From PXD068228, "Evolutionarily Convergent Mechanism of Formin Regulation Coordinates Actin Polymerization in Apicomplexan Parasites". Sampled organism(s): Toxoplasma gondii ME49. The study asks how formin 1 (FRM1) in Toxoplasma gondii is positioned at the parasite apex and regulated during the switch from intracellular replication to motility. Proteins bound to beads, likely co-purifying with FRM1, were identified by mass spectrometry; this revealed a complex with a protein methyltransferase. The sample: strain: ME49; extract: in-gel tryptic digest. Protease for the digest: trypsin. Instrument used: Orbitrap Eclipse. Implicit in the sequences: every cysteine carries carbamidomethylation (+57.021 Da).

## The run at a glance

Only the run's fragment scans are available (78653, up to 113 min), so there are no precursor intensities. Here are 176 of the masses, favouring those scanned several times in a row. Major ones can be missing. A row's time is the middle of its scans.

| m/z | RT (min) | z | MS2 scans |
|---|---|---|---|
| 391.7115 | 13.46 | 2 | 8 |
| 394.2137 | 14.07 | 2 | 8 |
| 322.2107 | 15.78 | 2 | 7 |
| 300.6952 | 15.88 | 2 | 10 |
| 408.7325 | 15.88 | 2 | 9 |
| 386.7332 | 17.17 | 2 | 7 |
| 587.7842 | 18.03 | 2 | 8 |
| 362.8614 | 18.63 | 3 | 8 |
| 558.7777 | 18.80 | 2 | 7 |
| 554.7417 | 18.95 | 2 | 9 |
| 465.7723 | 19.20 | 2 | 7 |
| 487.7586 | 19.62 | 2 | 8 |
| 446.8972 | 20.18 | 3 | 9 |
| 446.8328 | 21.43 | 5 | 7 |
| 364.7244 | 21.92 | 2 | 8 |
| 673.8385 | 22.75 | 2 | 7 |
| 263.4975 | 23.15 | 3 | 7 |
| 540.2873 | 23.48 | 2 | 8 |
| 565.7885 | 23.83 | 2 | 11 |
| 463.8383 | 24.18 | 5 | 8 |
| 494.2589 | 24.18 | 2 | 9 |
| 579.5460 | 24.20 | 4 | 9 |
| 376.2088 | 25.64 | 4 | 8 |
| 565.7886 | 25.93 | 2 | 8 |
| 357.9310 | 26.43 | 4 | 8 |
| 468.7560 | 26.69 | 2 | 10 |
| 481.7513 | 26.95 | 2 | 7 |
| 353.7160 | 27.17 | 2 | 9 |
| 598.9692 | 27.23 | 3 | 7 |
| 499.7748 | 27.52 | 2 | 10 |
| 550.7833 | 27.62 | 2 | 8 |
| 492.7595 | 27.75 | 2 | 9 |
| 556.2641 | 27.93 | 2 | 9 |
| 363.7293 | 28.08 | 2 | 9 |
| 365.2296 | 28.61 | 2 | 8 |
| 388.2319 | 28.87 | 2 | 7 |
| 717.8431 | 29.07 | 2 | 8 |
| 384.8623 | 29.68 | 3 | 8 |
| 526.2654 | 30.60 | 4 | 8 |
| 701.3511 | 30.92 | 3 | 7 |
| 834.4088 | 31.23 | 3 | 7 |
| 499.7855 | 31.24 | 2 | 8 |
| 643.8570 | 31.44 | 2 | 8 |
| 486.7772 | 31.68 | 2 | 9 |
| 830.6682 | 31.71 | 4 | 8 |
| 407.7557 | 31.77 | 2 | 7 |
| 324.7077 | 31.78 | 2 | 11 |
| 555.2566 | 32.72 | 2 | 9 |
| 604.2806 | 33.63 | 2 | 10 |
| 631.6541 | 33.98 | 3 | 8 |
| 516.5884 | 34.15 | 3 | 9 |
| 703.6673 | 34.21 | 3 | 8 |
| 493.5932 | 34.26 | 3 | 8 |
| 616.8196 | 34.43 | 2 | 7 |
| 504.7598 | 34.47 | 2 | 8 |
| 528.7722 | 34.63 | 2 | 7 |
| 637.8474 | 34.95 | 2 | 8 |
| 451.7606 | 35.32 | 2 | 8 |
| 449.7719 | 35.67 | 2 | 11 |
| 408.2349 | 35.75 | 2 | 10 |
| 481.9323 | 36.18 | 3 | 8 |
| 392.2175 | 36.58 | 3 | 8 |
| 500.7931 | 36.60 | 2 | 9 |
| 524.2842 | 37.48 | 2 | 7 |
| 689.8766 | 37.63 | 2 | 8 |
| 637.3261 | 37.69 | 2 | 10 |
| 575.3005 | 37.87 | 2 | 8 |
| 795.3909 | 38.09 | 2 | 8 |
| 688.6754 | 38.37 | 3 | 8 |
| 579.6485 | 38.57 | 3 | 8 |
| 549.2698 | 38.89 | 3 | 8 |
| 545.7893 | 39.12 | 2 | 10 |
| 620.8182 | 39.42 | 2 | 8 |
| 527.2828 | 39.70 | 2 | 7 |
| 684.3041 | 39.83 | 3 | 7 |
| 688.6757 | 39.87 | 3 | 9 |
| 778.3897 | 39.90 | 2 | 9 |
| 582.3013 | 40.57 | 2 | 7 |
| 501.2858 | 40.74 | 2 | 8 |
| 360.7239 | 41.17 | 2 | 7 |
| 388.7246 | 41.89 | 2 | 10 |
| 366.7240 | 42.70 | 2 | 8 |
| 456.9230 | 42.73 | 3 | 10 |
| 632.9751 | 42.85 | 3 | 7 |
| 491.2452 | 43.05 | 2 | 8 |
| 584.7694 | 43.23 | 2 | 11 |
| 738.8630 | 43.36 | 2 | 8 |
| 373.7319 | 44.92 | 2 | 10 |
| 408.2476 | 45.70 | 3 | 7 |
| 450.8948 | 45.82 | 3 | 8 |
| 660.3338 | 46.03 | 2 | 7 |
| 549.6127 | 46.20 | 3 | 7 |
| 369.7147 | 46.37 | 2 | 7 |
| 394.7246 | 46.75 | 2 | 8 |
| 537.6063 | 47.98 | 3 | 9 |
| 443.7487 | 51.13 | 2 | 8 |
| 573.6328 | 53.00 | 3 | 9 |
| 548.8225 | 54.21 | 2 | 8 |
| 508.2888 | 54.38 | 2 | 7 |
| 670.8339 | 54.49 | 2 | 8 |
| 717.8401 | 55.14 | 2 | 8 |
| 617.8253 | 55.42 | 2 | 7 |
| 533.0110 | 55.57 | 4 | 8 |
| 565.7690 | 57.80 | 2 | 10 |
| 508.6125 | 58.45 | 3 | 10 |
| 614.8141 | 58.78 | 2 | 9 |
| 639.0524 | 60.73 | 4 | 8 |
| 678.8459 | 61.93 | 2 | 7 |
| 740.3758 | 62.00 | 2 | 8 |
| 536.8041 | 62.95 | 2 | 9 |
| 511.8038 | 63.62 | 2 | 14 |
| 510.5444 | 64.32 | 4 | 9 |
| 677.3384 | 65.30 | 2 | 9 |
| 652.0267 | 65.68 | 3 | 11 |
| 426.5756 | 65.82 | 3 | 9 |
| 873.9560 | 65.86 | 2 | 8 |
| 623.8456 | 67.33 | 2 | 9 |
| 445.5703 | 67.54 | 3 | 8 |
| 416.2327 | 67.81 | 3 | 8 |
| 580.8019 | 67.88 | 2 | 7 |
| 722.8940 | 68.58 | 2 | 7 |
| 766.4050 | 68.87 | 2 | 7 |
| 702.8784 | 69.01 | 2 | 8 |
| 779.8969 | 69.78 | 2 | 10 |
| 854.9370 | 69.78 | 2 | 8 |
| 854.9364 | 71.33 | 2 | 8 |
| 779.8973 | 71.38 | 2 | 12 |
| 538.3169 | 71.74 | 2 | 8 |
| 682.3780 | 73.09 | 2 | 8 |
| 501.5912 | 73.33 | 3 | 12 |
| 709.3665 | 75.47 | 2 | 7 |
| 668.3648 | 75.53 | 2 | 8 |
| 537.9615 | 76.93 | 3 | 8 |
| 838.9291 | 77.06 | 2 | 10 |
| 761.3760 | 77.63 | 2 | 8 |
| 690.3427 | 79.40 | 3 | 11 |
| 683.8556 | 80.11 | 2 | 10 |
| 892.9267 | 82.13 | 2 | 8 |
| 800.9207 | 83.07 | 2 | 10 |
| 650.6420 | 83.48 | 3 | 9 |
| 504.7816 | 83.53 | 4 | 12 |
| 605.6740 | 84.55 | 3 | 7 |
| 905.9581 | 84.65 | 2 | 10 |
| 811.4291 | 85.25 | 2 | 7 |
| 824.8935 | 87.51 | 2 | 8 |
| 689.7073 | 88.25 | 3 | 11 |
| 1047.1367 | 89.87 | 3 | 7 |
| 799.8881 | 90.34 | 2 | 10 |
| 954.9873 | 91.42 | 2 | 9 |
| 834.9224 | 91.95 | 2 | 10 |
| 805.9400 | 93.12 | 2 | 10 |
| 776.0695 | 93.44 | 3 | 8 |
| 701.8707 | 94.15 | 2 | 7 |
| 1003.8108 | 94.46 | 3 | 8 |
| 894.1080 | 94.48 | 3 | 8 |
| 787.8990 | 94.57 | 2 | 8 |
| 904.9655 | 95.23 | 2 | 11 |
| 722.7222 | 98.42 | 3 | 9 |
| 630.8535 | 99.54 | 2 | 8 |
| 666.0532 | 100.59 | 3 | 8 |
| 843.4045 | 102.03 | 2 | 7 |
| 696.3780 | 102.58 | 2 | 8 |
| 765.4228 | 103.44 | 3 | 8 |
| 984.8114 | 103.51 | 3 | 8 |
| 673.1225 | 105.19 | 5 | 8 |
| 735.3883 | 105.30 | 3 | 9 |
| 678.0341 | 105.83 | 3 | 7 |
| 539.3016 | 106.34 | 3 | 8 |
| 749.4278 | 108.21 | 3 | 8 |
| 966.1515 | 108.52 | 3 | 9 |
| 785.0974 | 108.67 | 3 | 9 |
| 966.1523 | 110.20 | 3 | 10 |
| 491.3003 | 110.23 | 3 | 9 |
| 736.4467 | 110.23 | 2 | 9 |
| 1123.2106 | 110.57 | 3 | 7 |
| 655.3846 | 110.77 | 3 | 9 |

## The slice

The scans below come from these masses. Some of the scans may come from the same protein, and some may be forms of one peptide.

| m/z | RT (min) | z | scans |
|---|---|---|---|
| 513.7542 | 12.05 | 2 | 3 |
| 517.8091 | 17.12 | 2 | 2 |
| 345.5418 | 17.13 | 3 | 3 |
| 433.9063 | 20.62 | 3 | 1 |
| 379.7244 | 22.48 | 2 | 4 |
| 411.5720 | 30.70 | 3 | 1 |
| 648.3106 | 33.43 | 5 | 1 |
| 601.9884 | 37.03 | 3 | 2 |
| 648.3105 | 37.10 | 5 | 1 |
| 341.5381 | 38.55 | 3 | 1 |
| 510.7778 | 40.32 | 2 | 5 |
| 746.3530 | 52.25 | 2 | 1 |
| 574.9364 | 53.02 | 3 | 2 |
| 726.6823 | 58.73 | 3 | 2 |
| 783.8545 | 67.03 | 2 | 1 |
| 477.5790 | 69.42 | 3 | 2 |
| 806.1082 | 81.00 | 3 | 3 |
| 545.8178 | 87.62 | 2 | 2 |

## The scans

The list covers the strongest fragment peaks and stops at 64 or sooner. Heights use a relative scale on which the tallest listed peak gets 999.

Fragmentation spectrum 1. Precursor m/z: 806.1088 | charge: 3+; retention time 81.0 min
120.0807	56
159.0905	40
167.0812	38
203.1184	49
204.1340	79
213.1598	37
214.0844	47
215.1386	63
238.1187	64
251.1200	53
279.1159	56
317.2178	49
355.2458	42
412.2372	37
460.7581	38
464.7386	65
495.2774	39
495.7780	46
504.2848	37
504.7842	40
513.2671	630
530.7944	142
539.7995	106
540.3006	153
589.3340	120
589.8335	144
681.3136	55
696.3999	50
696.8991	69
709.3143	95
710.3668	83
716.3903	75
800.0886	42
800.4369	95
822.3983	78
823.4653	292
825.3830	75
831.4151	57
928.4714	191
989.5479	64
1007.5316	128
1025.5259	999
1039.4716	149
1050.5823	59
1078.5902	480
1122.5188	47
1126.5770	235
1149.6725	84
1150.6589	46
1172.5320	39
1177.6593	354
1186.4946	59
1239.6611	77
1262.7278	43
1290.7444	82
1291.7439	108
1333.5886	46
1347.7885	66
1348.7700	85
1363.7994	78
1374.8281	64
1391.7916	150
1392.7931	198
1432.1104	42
Annotation: y(2) (204.1340), internal VL (213.1598), internal LT (215.1386), y(3) (317.2178), b(3) (355.2458), b(7)^2+ (412.2372), b(8)^2+ (460.7581), y(9)^2+ (464.7386), b(9)-18^2+ (495.2774), b(9)-18^2+ iso1 (495.7780), b(9)^2+ (504.2848), b(9)^2+ iso1 (504.7842), y(10)^2+ (513.2671), b(10)-18^2+ (530.7944), b(10)^2+ (539.7995), b(11)^2+ (589.3340), b(11)^2+ iso1 (589.8335), b(13)^2+ (696.3999), b(13)^2+ iso1 (696.8991), y(7) (716.3903), prec-17^3+ (800.4369), b(7) (823.4653), y(8) (831.4151), y(9) (928.4714), b(9)-18 (989.5479), y(10) (1025.5259), b(10) (1078.5902), y(11) (1126.5770), b(11) (1177.6593), y(12) (1239.6611), b(12) (1290.7444), b(12) iso1 (1291.7439), a(13) (1363.7994), b(13) (1391.7916), b(13) iso1 (1392.7931)
What it could be:
1) VVRPEELPSAVLTPPDEGNVLGK (secure)

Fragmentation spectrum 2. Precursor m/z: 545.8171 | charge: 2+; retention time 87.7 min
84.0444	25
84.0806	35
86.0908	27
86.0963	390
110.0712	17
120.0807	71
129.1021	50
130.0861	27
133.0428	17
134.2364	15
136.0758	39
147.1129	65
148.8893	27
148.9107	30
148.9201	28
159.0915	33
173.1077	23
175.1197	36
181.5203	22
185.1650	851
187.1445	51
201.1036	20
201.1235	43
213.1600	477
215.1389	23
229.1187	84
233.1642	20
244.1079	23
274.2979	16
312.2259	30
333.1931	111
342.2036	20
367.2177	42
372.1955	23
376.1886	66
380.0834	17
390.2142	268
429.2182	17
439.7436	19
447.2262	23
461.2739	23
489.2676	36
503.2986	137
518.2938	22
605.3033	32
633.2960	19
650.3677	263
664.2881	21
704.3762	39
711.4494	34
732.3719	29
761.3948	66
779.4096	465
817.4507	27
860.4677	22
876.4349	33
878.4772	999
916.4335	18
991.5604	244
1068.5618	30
Annotation: imm(E-18) (84.0444), imm(K-17) (84.0806), imm(L/I) (86.0963), imm(F) (120.0807), y(1)-18 (129.1021), y(1)-17 (130.0861), y(1) (147.1129), imm(W) (159.0915), a(2) (185.1650), internal VE-28 (201.1235), b(2) (213.1600), internal VE (229.1187), internal GW (244.1079), b(3) (312.2259), y(2) (333.1931), internal LVE (342.2036), internal VEF (376.1886), y(3) (390.2142), y(7)^2+ (439.7436), internal EFIG (447.2262), internal LVEF (489.2676), y(4) (503.2986), y(5) (650.3677), y(6)-18 (761.3948), y(6) (779.4096), y(7)-18 (860.4677), y(7) (878.4772), y(8) (991.5604)
What it could be:
1) VLVEFIGWK (secure)

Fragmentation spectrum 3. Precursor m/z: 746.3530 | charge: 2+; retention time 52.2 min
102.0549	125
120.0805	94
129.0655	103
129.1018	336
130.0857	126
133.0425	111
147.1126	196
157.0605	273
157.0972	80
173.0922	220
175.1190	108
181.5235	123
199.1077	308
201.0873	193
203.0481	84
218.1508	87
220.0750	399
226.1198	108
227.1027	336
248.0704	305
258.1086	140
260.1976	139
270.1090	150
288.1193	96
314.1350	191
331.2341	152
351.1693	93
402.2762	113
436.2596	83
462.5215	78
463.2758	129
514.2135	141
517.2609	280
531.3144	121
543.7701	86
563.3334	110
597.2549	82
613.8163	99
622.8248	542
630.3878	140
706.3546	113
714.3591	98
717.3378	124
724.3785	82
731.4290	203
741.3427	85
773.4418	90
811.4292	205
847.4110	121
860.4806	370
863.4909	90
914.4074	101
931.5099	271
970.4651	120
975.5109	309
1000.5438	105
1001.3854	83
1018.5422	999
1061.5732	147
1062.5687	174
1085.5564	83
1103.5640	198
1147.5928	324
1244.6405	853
Annotation: imm(E) (102.0549), y(1)-18 (129.1018), y(1)-17 (130.0857), a(1) (133.0425), y(1) (147.1126), internal AE-28 (173.0922), internal PE-28 (199.1077), internal AE (201.0873), a(2) (220.0750), internal PE (227.1027), b(2) (248.0704), y(2) (260.1976), internal ESA-18 (270.1090), internal ESA (288.1193), internal SPE (314.1350), y(3) (331.2341), y(4) (402.2762), internal PESAE (514.2135), y(5) (531.3144), y(12)-18^2+ (613.8163), y(12)^2+ (622.8248), y(6) (630.3878), y(7) (731.4290), y(8) (860.4806), y(9) (931.5099), y(10)-18 (1000.5438), y(10) (1018.5422), y(11) (1147.5928), y(12) (1244.6405)
What it could be:
1) CSPESAETVEAALK (secure)

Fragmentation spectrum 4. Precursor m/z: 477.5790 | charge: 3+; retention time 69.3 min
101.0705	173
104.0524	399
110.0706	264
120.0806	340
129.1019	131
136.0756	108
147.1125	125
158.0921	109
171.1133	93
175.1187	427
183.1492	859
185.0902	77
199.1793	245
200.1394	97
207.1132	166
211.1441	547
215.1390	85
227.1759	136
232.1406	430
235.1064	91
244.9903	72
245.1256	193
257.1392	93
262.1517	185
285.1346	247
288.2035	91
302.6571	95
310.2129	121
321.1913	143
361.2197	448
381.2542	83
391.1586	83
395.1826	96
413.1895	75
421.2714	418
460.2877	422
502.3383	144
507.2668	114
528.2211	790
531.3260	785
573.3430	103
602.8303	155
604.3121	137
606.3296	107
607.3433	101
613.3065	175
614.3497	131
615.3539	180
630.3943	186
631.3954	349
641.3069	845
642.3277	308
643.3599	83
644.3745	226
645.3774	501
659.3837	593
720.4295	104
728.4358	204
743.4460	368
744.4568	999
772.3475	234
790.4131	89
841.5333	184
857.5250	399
Annotation: imm(Q) (101.0705), imm(M) (104.0524), imm(H) (110.0706), imm(F) (120.0806), y(1)-17 (158.0921), internal AV (171.1133), y(1) (175.1187), y(2)-17 (245.1256), a(2) (257.1392), y(2) (262.1517), b(2) (285.1346), y(6)-18^2+ (321.1913), y(3) (361.2197), internal FQD (391.1586), b(3)-18 (395.1826), b(3) (413.1895), y(4) (460.2877), b(4) (528.2211), y(5) (531.3260), a(5) (613.3065), b(5) (641.3069), y(6) (659.3837), b(6) (772.3475)
What it could be:
1) HFQDLMQAVVSR (secure)

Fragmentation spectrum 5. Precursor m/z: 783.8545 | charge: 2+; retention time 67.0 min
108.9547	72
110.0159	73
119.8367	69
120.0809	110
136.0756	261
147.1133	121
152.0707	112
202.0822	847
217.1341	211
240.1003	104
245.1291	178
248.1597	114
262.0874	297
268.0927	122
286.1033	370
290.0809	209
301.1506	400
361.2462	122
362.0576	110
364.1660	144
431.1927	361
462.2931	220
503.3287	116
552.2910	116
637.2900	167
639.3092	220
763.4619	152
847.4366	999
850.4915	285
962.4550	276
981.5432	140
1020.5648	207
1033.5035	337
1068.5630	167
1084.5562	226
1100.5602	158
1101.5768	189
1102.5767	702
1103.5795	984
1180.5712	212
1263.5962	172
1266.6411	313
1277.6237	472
Annotation: imm(F) (120.0809), y(1) (147.1133), a(2) (262.0874), b(2) (290.0809), y(3) (364.1660), internal PFAD (431.1927), y(12)^2+ (639.3092), y(8) (847.4366), y(9) (962.4550), y(10) (1033.5035), y(11) (1180.5712), y(12) (1277.6237)
What it could be:
1) CEPFADPLTATCGK (secure)

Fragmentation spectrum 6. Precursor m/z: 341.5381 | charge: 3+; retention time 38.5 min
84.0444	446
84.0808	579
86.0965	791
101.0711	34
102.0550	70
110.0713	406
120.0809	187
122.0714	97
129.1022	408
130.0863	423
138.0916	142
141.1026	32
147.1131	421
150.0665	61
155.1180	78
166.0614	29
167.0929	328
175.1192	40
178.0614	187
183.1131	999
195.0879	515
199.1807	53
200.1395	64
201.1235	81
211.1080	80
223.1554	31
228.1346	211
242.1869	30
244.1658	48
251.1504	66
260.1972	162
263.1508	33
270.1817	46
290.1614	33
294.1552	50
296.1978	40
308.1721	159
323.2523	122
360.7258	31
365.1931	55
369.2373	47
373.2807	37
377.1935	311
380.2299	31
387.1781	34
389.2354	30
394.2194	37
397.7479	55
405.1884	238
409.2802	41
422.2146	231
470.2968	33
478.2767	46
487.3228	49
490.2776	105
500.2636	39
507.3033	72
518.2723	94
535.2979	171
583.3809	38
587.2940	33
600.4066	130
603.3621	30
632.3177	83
Annotation: imm(E-18) (84.0444), imm(K-17) (84.0808), imm(L/I) (86.0965), a(1) (102.0550), imm(H) (110.0713), y(1)-18 (129.1022), y(1)-17 (130.0863), y(1) (147.1131), a(2) (201.1235), b(2)-18 (211.1080), y(2)-18 (242.1869), y(4)^2+ (244.1658), y(2) (260.1972), internal VGH (294.1552), internal GHL (308.1721), y(6)-17^2+ (360.7258), internal HLN (365.1931), y(6)^2+ (369.2373), y(3) (373.2807), y(7)-17^2+ (389.2354), y(7)^2+ (397.7479), b(4)-18 (405.1884), internal GHLN (422.2146), y(4)-17 (470.2968), internal HLNL (478.2767), y(4) (487.3228), b(5)-18 (518.2723), y(5)-17 (583.3809), y(5) (600.4066), b(6)-18 (632.3177)
What it could be:
1) EVGHLNLLK (secure)

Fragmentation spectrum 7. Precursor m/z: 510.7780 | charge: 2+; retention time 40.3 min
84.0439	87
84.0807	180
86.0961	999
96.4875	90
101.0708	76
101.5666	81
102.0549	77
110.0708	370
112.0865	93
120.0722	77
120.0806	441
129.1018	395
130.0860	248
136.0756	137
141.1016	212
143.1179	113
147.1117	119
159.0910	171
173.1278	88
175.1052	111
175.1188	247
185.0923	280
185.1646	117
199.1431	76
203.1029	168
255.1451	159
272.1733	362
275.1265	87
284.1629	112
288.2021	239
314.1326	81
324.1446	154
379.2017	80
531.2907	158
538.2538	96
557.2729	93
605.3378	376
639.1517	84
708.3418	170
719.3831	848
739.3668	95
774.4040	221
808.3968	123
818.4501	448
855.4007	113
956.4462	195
Annotation: imm(R-17) (112.0865), imm(F) (120.0806), a(2) (175.1052), y(1) (175.1188), b(2)-18 (185.0923), b(2) (203.1029), y(2)-17 (255.1451), y(2) (272.1733), b(3)-18 (284.1629), y(5) (605.3378), y(6) (719.3831), y(7) (818.4501)
What it could be:
1) TTVNSFVPR (secure)

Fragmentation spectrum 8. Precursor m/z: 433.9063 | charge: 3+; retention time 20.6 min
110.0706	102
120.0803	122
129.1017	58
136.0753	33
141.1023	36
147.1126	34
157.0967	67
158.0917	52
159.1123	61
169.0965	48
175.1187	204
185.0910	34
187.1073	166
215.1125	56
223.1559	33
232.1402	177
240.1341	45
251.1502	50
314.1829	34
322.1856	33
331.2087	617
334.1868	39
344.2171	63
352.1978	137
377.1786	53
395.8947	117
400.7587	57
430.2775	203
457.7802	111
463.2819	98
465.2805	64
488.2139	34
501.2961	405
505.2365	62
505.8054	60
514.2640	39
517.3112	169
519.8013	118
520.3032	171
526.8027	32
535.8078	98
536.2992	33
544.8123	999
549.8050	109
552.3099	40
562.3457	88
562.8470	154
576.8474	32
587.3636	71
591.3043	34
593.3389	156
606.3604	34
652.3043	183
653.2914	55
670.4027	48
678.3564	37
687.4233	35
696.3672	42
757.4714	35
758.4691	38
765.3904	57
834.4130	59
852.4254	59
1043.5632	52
Annotation: imm(H) (110.0706), y(1)-17 (158.0917), y(1) (175.1187), y(2)-17 (215.1125), y(2) (232.1402), y(3)-17 (314.1829), y(3) (331.2087), b(3)-18 (334.1868), b(3) (352.1978), y(4) (430.2775), b(4) (465.2805), y(5) (517.3112), b(5) (552.3099), b(7)-18 (678.3564), b(7) (696.3672), b(8)-18 (765.3904), b(9)-18 (852.4254)
What it could be:
1) LTHLSSGSSVVGR (secure)

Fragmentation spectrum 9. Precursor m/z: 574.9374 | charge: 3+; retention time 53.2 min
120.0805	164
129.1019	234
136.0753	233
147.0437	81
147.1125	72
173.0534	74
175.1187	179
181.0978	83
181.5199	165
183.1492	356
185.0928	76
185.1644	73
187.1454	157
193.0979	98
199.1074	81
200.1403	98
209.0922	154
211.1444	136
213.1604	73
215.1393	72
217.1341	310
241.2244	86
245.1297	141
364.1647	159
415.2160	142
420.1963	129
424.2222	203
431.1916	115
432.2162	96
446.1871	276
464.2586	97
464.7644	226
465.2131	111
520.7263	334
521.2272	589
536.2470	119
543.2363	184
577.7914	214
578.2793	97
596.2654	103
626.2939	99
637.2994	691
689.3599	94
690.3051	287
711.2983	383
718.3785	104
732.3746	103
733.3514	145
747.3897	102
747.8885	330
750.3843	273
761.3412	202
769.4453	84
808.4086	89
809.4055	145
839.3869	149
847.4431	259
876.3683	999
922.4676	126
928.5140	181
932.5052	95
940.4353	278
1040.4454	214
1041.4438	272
Compared with scan 5, this peptide measures about 156.10 Da heavier. Shared peaks include that scan's y(1), y(3) and y(8). Shifted by that mass: scan 5's b(2) to 446.1871 (b(3) here).
Annotation: imm(F) (120.0805), y(1)-18 (129.1019), y(1) (147.1125), y(3) (364.1647), y(8)-18^2+ (415.2160), y(8)^2+ (424.2222), internal PFAD (431.1916), b(3) (446.1871), y(4) (465.2131), y(5) (536.2470), b(4) (543.2363), y(6) (637.2994), b(5) (690.3051), y(7)-18 (732.3746), y(7)-17 (733.3514), y(7) (750.3843), b(6) (761.3412), y(8) (847.4431), b(7) (876.3683)
What it could be:
1) RCEPFADPLTATCGK (secure)

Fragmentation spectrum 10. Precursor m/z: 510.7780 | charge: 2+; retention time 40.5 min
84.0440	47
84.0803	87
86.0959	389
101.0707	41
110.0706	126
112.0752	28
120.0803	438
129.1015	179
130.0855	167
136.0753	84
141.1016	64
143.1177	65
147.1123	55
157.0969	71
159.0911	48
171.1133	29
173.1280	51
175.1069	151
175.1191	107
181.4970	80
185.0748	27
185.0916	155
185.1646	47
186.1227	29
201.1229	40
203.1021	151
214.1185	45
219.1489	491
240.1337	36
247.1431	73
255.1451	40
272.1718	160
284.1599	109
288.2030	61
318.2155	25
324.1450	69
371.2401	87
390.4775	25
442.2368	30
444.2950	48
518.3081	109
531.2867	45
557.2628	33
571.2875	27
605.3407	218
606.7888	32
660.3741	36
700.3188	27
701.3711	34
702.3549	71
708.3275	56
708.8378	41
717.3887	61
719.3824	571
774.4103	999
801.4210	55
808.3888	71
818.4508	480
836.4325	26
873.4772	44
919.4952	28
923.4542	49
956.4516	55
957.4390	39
The same precursor as scan 7 and at about the same time. The peaks in common include that scan's b(2), y(1), y(2), y(5), y(6) and y(7).
Annotation: imm(F) (120.0803), internal TV-28 (173.1280), a(2) (175.1069), y(1) (175.1191), b(2)-18 (185.0916), internal VN-28 (186.1227), internal TV (201.1229), b(2) (203.1021), internal VN (214.1185), internal FV-28 (219.1489), internal FV (247.1431), y(2)-17 (255.1451), y(2) (272.1718), b(3)-18 (284.1599), y(3) (371.2401), y(4) (518.3081), y(5) (605.3407), y(6)-18 (701.3711), y(6)-17 (702.3549), y(6) (719.3824), y(7)-17 (801.4210), y(7) (818.4508), y(8) (919.4952)
What it could be:
1) TTVNSFVPR (secure)

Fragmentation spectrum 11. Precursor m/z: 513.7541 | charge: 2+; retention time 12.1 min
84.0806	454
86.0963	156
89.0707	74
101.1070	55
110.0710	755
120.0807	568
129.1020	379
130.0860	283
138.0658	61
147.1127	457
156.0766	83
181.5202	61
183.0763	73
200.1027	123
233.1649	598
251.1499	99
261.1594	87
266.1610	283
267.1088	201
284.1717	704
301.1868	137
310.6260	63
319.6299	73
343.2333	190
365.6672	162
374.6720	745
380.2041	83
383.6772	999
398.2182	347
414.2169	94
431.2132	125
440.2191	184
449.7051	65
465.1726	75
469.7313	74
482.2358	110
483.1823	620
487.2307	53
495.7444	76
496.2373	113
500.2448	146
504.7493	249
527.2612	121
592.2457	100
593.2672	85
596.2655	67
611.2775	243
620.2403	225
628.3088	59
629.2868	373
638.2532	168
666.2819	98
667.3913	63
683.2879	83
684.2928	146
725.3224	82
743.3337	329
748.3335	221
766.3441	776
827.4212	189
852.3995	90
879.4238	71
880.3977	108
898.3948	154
Annotation: imm(K-17) (84.0806), imm(L/I) (86.0963), imm(K) (101.1070), imm(H) (110.0710), imm(F) (120.0807), y(1)-18 (129.1020), y(1)-17 (130.0860), y(1) (147.1127), a(2) (233.1649), internal LH (251.1499), b(2) (261.1594), y(2)-18 (266.1610), internal HE (267.1088), y(2) (284.1717), y(6)-18^2+ (374.6720), b(3)-18 (380.2041), y(6)^2+ (383.6772), b(3) (398.2182), y(7)-18^2+ (431.2132), y(7)^2+ (440.2191), y(4)-18 (482.2358), internal HETD (483.1823), y(4) (500.2448), prec-18^2+ (504.7493), b(4) (527.2612), y(5)-18 (611.2775), b(5) (628.3088), y(5) (629.2868), b(6)-18 (725.3224), b(6) (743.3337), y(6)-18 (748.3335), y(6) (766.3441), a(7) (852.3995), y(7) (879.4238), b(7) (880.3977)
What it could be:
1) FLHETDHK (secure)

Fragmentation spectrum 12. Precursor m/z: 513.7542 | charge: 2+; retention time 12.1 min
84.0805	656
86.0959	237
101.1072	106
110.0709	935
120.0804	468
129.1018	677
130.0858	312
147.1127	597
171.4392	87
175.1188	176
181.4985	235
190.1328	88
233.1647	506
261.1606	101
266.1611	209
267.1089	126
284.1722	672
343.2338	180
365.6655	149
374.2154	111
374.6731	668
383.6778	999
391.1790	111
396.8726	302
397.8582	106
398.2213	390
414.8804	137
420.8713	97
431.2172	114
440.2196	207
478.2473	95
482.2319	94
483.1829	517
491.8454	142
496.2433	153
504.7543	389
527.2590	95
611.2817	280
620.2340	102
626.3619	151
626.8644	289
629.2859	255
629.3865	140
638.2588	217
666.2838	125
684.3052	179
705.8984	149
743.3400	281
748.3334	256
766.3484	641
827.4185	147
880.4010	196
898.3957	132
Same precursor as scan 11 and at about the same time. Recurring here: that scan's b(6), b(7), y(1), y(2), y(5), y(6), y(6)^2+ and y(7)^2+.
Annotation: imm(K-17) (84.0805), imm(L/I) (86.0959), imm(K) (101.1072), imm(H) (110.0709), imm(F) (120.0804), y(1)-18 (129.1018), y(1)-17 (130.0858), y(1) (147.1127), a(2) (233.1647), b(2) (261.1606), y(2)-18 (266.1611), internal HE (267.1089), y(2) (284.1722), y(6)-18^2+ (374.6731), y(6)^2+ (383.6778), b(3) (398.2213), y(7)-18^2+ (431.2172), y(7)^2+ (440.2196), y(4)-18 (482.2319), internal HETD (483.1829), prec-18^2+ (504.7543), b(4) (527.2590), y(5)-18 (611.2817), y(5) (629.2859), b(6) (743.3400), y(6)-18 (748.3334), y(6) (766.3484), b(7) (880.4010)
What it could be:
1) FLHETDHK (secure)

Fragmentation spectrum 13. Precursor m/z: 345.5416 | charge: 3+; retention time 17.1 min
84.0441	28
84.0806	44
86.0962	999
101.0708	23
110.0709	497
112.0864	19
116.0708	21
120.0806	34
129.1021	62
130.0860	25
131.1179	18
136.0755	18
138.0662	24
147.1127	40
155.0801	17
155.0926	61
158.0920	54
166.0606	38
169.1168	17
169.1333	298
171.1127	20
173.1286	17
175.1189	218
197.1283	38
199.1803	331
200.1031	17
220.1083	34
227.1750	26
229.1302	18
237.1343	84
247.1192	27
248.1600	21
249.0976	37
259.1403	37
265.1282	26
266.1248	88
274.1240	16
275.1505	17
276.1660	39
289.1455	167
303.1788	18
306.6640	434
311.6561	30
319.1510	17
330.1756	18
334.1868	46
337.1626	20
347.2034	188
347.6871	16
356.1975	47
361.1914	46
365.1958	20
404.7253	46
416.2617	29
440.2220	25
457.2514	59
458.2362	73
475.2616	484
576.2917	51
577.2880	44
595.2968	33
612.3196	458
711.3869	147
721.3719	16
Annotation: imm(Q-17) (84.0441), imm(L/I) (86.0962), imm(Q) (101.0708), imm(H) (110.0709), imm(R-17) (112.0864), y(1)-17 (158.0920), internal PV-28 (169.1333), y(1) (175.1189), internal PV (197.1283), a(2) (199.1803), internal QA (200.1031), b(2) (227.1750), y(4)-18^2+ (229.1302), internal VH (237.1343), y(2)-17 (259.1403), internal HQ (266.1248), y(2) (276.1660), y(5)^2+ (306.6640), y(3)-17 (330.1756), internal PVH (334.1868), internal HQA (337.1626), y(3) (347.2034), y(6)-17^2+ (347.6871), y(6)^2+ (356.1975), y(7)^2+ (404.7253), y(4)-18 (457.2514), y(4)-17 (458.2362), y(4) (475.2616), y(5)-17 (595.2968), y(5) (612.3196), y(6) (711.3869)
What it could be:
1) LLPVHQATR (secure)

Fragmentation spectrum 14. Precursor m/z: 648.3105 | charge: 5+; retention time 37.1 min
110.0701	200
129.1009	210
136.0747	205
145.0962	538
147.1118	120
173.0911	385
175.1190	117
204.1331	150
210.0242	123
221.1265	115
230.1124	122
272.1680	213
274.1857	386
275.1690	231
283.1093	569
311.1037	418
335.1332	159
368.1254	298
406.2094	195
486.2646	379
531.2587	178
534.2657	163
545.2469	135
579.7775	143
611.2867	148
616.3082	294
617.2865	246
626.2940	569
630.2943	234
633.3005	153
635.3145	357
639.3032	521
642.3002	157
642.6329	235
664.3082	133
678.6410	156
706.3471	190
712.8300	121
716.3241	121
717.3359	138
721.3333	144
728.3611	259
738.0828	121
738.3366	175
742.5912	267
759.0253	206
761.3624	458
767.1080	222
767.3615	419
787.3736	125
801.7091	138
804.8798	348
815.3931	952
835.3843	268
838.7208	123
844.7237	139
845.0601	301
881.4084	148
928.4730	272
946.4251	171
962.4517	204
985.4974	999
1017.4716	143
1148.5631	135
Annotation: imm(H) (110.0701), y(1)-18 (129.1009), a(2) (145.0962), y(1) (147.1118), b(2) (173.0911), y(2) (204.1331), y(3) (275.1690), y(4) (406.2094), y(5) (534.2657), b(10)^2+ (545.2469), y(6) (635.3145), b(18)^3+ (678.6410), y(7) (706.3471), b(13)^2+ (716.3241), b(19)^3+ (721.3333), b(20)^3+ (759.0253), b(21)^3+ (801.7091), y(8) (835.3843), b(22)^3+ (844.7237), b(22)^3+ iso1 (845.0601), y(9)-17 (946.4251), b(18)^2+ (1017.4716)
What it could be:
1) TAVTSHSHMHVQDVTQHHQLQEATQMAGK (secure)
Likely co-fragmented peptide: M[+15.9949]YGLSNQPDVR/2 at m/z 648.31, with y(1) (175.1190), y(2) (274.1857), b(2) (311.1037), b(3) (368.1254), y(4) (486.2646), y(6) (728.3611), y(7) (815.3931), y(8) (928.4730), y(9) (985.4974), y(10) (1148.5631)

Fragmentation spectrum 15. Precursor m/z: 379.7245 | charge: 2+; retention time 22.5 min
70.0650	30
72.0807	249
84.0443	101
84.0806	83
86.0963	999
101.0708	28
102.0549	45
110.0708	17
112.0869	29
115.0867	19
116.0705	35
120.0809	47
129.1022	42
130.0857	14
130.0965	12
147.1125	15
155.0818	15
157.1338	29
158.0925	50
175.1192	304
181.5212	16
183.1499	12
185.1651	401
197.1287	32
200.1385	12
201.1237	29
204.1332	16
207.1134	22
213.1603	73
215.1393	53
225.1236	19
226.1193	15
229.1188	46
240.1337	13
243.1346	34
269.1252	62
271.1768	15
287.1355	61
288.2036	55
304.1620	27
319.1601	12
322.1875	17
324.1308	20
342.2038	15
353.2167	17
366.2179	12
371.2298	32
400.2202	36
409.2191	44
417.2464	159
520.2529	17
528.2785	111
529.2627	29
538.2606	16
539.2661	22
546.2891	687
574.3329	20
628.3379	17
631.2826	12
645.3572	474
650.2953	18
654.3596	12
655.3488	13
Annotation: none made
What it could be: unidentified

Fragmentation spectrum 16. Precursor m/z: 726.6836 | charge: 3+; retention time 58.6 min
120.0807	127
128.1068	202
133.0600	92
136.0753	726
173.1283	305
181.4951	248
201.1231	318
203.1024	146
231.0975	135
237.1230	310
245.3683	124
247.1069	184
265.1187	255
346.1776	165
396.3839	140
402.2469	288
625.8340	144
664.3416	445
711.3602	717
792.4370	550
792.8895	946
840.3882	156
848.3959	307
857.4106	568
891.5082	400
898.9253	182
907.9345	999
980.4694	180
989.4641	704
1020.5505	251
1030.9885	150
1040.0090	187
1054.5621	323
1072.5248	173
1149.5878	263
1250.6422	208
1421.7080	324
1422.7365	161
Annotation: imm(F) (120.0807), imm(Y) (136.0753), a(2) (173.1283), b(2) (201.1231), internal TE-28 (203.1024), internal TE (231.0975), internal TY-28 (237.1230), internal TY-18 (247.1069), internal TY (265.1187), b(3)-18 (346.1776), y(3) (402.2469), y(5) (664.3416), y(12)^2+ (711.3602), y(6) (792.4370), y(13)^2+ (792.8895), y(14)^2+ (857.4106), y(7) (891.5082), y(15)-18^2+ (898.9253), y(15)^2+ (907.9345), y(16)-18^2+ (980.4694), y(16)^2+ (989.4641), y(8) (1020.5505), y(17)-18^2+ (1030.9885), y(9) (1149.5878), y(10) (1250.6422), y(12) (1421.7080)
What it could be:
1) VTYTEYGNTEEVKFDQVR (secure)

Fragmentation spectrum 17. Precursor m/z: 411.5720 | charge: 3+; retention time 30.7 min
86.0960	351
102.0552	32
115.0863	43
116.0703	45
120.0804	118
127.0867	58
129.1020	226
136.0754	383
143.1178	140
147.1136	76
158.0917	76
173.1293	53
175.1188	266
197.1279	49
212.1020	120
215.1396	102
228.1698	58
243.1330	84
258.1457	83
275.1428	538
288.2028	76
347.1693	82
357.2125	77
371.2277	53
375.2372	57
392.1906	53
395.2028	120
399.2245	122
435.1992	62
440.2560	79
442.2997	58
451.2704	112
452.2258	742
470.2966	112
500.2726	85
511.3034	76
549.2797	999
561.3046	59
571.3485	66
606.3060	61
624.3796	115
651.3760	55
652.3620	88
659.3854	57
Annotation: imm(L/I) (86.0960), imm(E) (102.0552), imm(Y) (136.0754), y(1)-17 (158.0917), y(1) (175.1188), internal IT-18 (197.1279), internal PGG (212.1020), internal IT (215.1396), b(2) (228.1698), internal EI (243.1330), internal KE (258.1457), y(5)^2+ (275.1428), b(3) (357.2125), internal KEI (371.2277), y(3) (395.2028), y(4)-17 (435.1992), a(4) (442.2997), y(4) (452.2258), b(4) (470.2966), y(5) (549.2797)
What it could be:
1) VKEIITPGGYR (secure)

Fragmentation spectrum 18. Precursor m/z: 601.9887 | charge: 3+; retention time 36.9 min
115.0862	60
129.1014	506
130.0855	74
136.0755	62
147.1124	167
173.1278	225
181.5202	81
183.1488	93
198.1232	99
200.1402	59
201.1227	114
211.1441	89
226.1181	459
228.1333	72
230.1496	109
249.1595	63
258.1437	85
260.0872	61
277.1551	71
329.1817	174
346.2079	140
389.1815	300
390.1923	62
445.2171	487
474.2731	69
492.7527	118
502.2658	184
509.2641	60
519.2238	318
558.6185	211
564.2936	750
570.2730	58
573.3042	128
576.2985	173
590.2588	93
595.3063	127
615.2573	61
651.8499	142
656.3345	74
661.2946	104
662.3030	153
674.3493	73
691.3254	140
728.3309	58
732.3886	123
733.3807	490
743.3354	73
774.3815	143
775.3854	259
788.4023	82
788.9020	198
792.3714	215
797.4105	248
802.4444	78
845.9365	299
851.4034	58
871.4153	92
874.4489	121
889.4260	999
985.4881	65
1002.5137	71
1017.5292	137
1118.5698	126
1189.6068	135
Annotation: y(1)-18 (129.1014), y(1)-17 (130.0855), imm(Y) (136.0755), y(1) (147.1124), a(2) (183.1488), internal PQ-28 (198.1232), b(2) (211.1441), internal PQ (226.1181), internal TK (230.1496), internal YL-28 (249.1595), y(2)-17 (258.1437), internal YL (277.1551), y(3)-17 (329.1817), y(3) (346.2079), internal PQY (389.1815), y(8)^2+ (445.2171), a(4) (474.2731), b(4) (502.2658), y(9)^2+ (509.2641), y(15)^3+ (564.2936), internal PQYLA (573.3042), y(5) (576.2985), y(11)^2+ (595.3063), internal PTDTEA (615.2573), y(12)^2+ (651.8499), internal PQYLAT (674.3493), y(6) (691.3254), y(13)^2+ (733.3807), y(14)-18^2+ (788.4023), y(14)-17^2+ (788.9020), y(7) (792.3714), y(14)^2+ (797.4105), y(15)^2+ (845.9365), y(8)-18 (871.4153), y(8) (889.4260), y(9) (1017.5292), y(10) (1118.5698), y(11) (1189.6068)
What it could be:
1) IPQYLATKPTDTEAQK (secure)
Likely co-fragmented peptide: TVQVLAAPCDK/2 at m/z 601.32, with b(2) (201.1227), y(4) (519.2238), y(5) (590.2588), y(6) (661.2946), y(7) (774.3815)

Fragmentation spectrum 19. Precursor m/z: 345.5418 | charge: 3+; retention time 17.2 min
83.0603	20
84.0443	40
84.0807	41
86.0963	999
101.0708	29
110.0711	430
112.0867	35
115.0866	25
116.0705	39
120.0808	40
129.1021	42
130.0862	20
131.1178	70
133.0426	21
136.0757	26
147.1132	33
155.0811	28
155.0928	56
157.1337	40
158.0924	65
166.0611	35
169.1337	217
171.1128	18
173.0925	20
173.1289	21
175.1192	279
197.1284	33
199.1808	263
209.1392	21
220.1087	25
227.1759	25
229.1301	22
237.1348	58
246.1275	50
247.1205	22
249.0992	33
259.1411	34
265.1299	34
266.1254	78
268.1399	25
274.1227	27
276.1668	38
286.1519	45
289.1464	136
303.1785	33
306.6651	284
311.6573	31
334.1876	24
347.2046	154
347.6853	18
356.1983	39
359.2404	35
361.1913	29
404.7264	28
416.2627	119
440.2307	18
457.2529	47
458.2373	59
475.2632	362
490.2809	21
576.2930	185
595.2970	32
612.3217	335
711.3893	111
Same precursor as scan 13 and at about the same time. Recurring here: scan 13's y(2), y(3), y(4), y(5), y(5)^2+, y(6), y(6)^2+ and y(7)^2+.
Annotation: imm(Q-17) (84.0443), imm(L/I) (86.0963), imm(Q) (101.0708), imm(H) (110.0711), imm(R-17) (112.0867), internal AT-18 (155.0811), y(1)-17 (158.0924), internal PV-28 (169.1337), internal AT (173.0925), y(1) (175.1192), internal PV (197.1284), a(2) (199.1808), internal VH-28 (209.1392), b(2) (227.1759), y(4)-18^2+ (229.1301), internal VH (237.1348), y(2)-17 (259.1411), internal HQ (266.1254), y(2) (276.1668), y(5)^2+ (306.6651), internal PVH (334.1876), y(3) (347.2046), y(6)-17^2+ (347.6853), y(6)^2+ (356.1983), y(7)^2+ (404.7264), y(4)-18 (457.2529), y(4)-17 (458.2373), y(4) (475.2632), y(5)-17 (595.2970), y(5) (612.3217), y(6) (711.3893)
What it could be:
1) LLPVHQATR (secure)

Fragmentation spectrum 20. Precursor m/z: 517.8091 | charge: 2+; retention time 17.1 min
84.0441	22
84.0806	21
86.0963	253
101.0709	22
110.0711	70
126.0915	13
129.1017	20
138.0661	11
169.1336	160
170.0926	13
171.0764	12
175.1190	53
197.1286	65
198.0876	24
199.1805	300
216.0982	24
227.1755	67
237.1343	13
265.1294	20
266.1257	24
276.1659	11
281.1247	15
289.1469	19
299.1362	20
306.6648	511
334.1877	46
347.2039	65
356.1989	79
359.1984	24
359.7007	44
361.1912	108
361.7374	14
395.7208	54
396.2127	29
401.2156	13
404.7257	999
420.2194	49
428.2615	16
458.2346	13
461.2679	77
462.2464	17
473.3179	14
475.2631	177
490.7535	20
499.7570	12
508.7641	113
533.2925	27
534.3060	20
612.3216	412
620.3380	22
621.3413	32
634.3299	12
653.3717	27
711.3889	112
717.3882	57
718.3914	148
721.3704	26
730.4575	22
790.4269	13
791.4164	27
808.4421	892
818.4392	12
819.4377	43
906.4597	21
Same neutral mass as scan 19, at another charge and at about the same time. Recurring here: scan 19's y(2), y(3), y(4), y(5), y(5)^2+, y(6), y(6)^2+ and y(7)^2+.
Annotation: imm(Q-17) (84.0441), imm(L/I) (86.0963), imm(Q) (101.0709), imm(H) (110.0711), internal PV-28 (169.1336), y(1) (175.1190), internal PV (197.1286), a(2) (199.1805), b(2) (227.1755), internal VH (237.1343), internal HQ (266.1257), y(2) (276.1659), y(5)^2+ (306.6648), internal PVH (334.1877), y(3) (347.2039), y(6)^2+ (356.1989), y(7)-18^2+ (395.7208), y(7)-17^2+ (396.2127), y(7)^2+ (404.7257), y(4)-17 (458.2346), y(8)^2+ (461.2679), internal PVHQ (462.2464), y(4) (475.2631), y(5) (612.3216), internal PVHQAT (634.3299), y(6) (711.3889), y(7)-18 (790.4269), y(7)-17 (791.4164), y(7) (808.4421)
What it could be:
1) LLPVHQATR (secure)
Likely co-fragmented peptide: QSTPSISTGR/2 at m/z 517.27, with b(2) (216.0982), y(4) (420.2194), y(6) (620.3380), y(7) (717.3882), y(8) (818.4392)

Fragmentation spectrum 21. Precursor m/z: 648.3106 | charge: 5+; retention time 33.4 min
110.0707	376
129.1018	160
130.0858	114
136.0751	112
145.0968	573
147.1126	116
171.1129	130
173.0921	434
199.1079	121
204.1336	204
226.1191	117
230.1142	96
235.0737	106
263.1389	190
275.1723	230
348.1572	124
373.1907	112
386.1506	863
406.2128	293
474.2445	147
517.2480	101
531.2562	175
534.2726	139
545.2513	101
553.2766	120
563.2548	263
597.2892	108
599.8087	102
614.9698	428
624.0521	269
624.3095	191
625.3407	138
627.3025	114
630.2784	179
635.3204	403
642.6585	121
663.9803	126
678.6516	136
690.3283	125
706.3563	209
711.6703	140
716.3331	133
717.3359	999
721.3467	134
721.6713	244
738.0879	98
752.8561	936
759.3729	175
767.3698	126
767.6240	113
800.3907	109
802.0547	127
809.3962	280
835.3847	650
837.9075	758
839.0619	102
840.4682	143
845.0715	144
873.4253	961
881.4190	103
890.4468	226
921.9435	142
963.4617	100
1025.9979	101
The same precursor as scan 14, but 4 min earlier. The peaks in common include scan 14's y(1), y(2), y(3), y(4), y(5), y(6), y(7) and y(8).
Annotation: imm(H) (110.0707), y(1)-18 (129.1018), y(1)-17 (130.0858), a(2) (145.0968), y(1) (147.1126), b(2) (173.0921), y(2) (204.1336), y(3) (275.1723), y(4) (406.2128), y(5)-17 (517.2480), y(5) (534.2726), b(10)^2+ (545.2513), b(6) (597.2892), y(6) (635.3204), b(18)^3+ (678.6516), y(7) (706.3563), b(13)^2+ (716.3331), b(19)^3+ (721.3467), y(8) (835.3847), y(9) (963.4617)
What it could be:
1) TAVTSHSHMHVQDVTQHHQLQEATQMAGK (secure)

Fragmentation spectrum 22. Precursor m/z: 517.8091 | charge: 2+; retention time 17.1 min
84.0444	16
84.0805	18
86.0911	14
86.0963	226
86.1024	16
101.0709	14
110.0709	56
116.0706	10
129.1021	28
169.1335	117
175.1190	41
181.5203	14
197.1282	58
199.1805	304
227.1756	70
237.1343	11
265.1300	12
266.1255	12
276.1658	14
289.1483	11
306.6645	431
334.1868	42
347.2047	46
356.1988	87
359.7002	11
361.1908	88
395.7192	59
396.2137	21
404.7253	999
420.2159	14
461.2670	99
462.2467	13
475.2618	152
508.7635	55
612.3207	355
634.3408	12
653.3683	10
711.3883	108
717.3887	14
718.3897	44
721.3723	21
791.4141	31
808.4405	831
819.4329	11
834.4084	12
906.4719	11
Same precursor as scan 20 and at about the same time. Recurring here: scan 20's y(4), y(5), y(5)^2+, y(6), y(6)^2+, y(7), y(7)^2+ and y(8)^2+.
Annotation: imm(Q-17) (84.0444), imm(L/I) (86.0963), imm(Q) (101.0709), imm(H) (110.0709), internal PV-28 (169.1335), y(1) (175.1190), internal PV (197.1282), a(2) (199.1805), b(2) (227.1756), internal VH (237.1343), internal HQ (266.1255), y(2) (276.1658), y(5)^2+ (306.6645), internal PVH (334.1868), y(3) (347.2047), y(6)^2+ (356.1988), y(7)-18^2+ (395.7192), y(7)-17^2+ (396.2137), y(7)^2+ (404.7253), y(8)^2+ (461.2670), internal PVHQ (462.2467), y(4) (475.2618), y(5) (612.3207), y(6) (711.3883), y(7)-17 (791.4141), y(7) (808.4405)
What it could be:
1) LLPVHQATR (secure)

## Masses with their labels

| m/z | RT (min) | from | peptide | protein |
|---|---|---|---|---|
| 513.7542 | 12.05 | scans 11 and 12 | FLHETDHK | RON6 |
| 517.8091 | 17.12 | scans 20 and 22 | LLPVHQATR | RON6 |
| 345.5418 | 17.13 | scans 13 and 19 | LLPVHQATR | RON6 |
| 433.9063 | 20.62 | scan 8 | LTHLSSGSSVVGR | Malic enzyme (A0A125YY60) |
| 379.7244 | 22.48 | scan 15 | unassigned | - |
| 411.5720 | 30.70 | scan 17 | VKEIITPGGYR | Malic enzyme (A0A125YY60) |
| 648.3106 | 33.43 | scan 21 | TAVTSHSHMHVQDVTQHHQLQEATQMAGK | RON6 |
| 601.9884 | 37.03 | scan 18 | IPQYLATKPTDTEAQK | Malic enzyme (A0A125YY60) |
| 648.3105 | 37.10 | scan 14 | TAVTSHSHMHVQDVTQHHQLQEATQMAGK | RON6 |
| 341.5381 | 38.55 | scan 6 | EVGHLNLLK | RON6 |
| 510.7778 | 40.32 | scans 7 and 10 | TTVNSFVPR | Malic enzyme (A0A125YY60) |
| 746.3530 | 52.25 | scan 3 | CSPESAETVEAALK | RON6 |
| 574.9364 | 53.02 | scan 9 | RCEPFADPLTATCGK | RON6 |
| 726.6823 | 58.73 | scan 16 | VTYTEYGNTEEVKFDQVR | Malic enzyme (A0A125YY60) |
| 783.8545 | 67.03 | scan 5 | CEPFADPLTATCGK | RON6 |
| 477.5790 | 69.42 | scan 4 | HFQDLMQAVVSR | RON6 |
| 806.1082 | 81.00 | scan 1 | VVRPEELPSAVLTPPDEGNVLGK | RON6 |
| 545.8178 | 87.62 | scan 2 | VLVEFIGWK | Malic enzyme (A0A125YY60) |

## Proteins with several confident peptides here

- Scans 1, 3, 4, 5, 6, 9, 11, 12, 13, 14, 19, 20, 21 and 22: 9 peptides of Rhoptry neck protein RON6 (RON6, S8GK12). These scans cover residues 1931-1959, 1981-2001, 2027-2057, 2099-2113 and 2157-2179 of its 2265 residues.
- Scans 2, 7, 8, 10, 16, 17 and 18: 6 peptides of Malic enzyme (TGME49_286440, A0A125YY60). These scans cover residues 120-132, 159-167, 219-236, 249-275 and 349-357 of its 370 residues.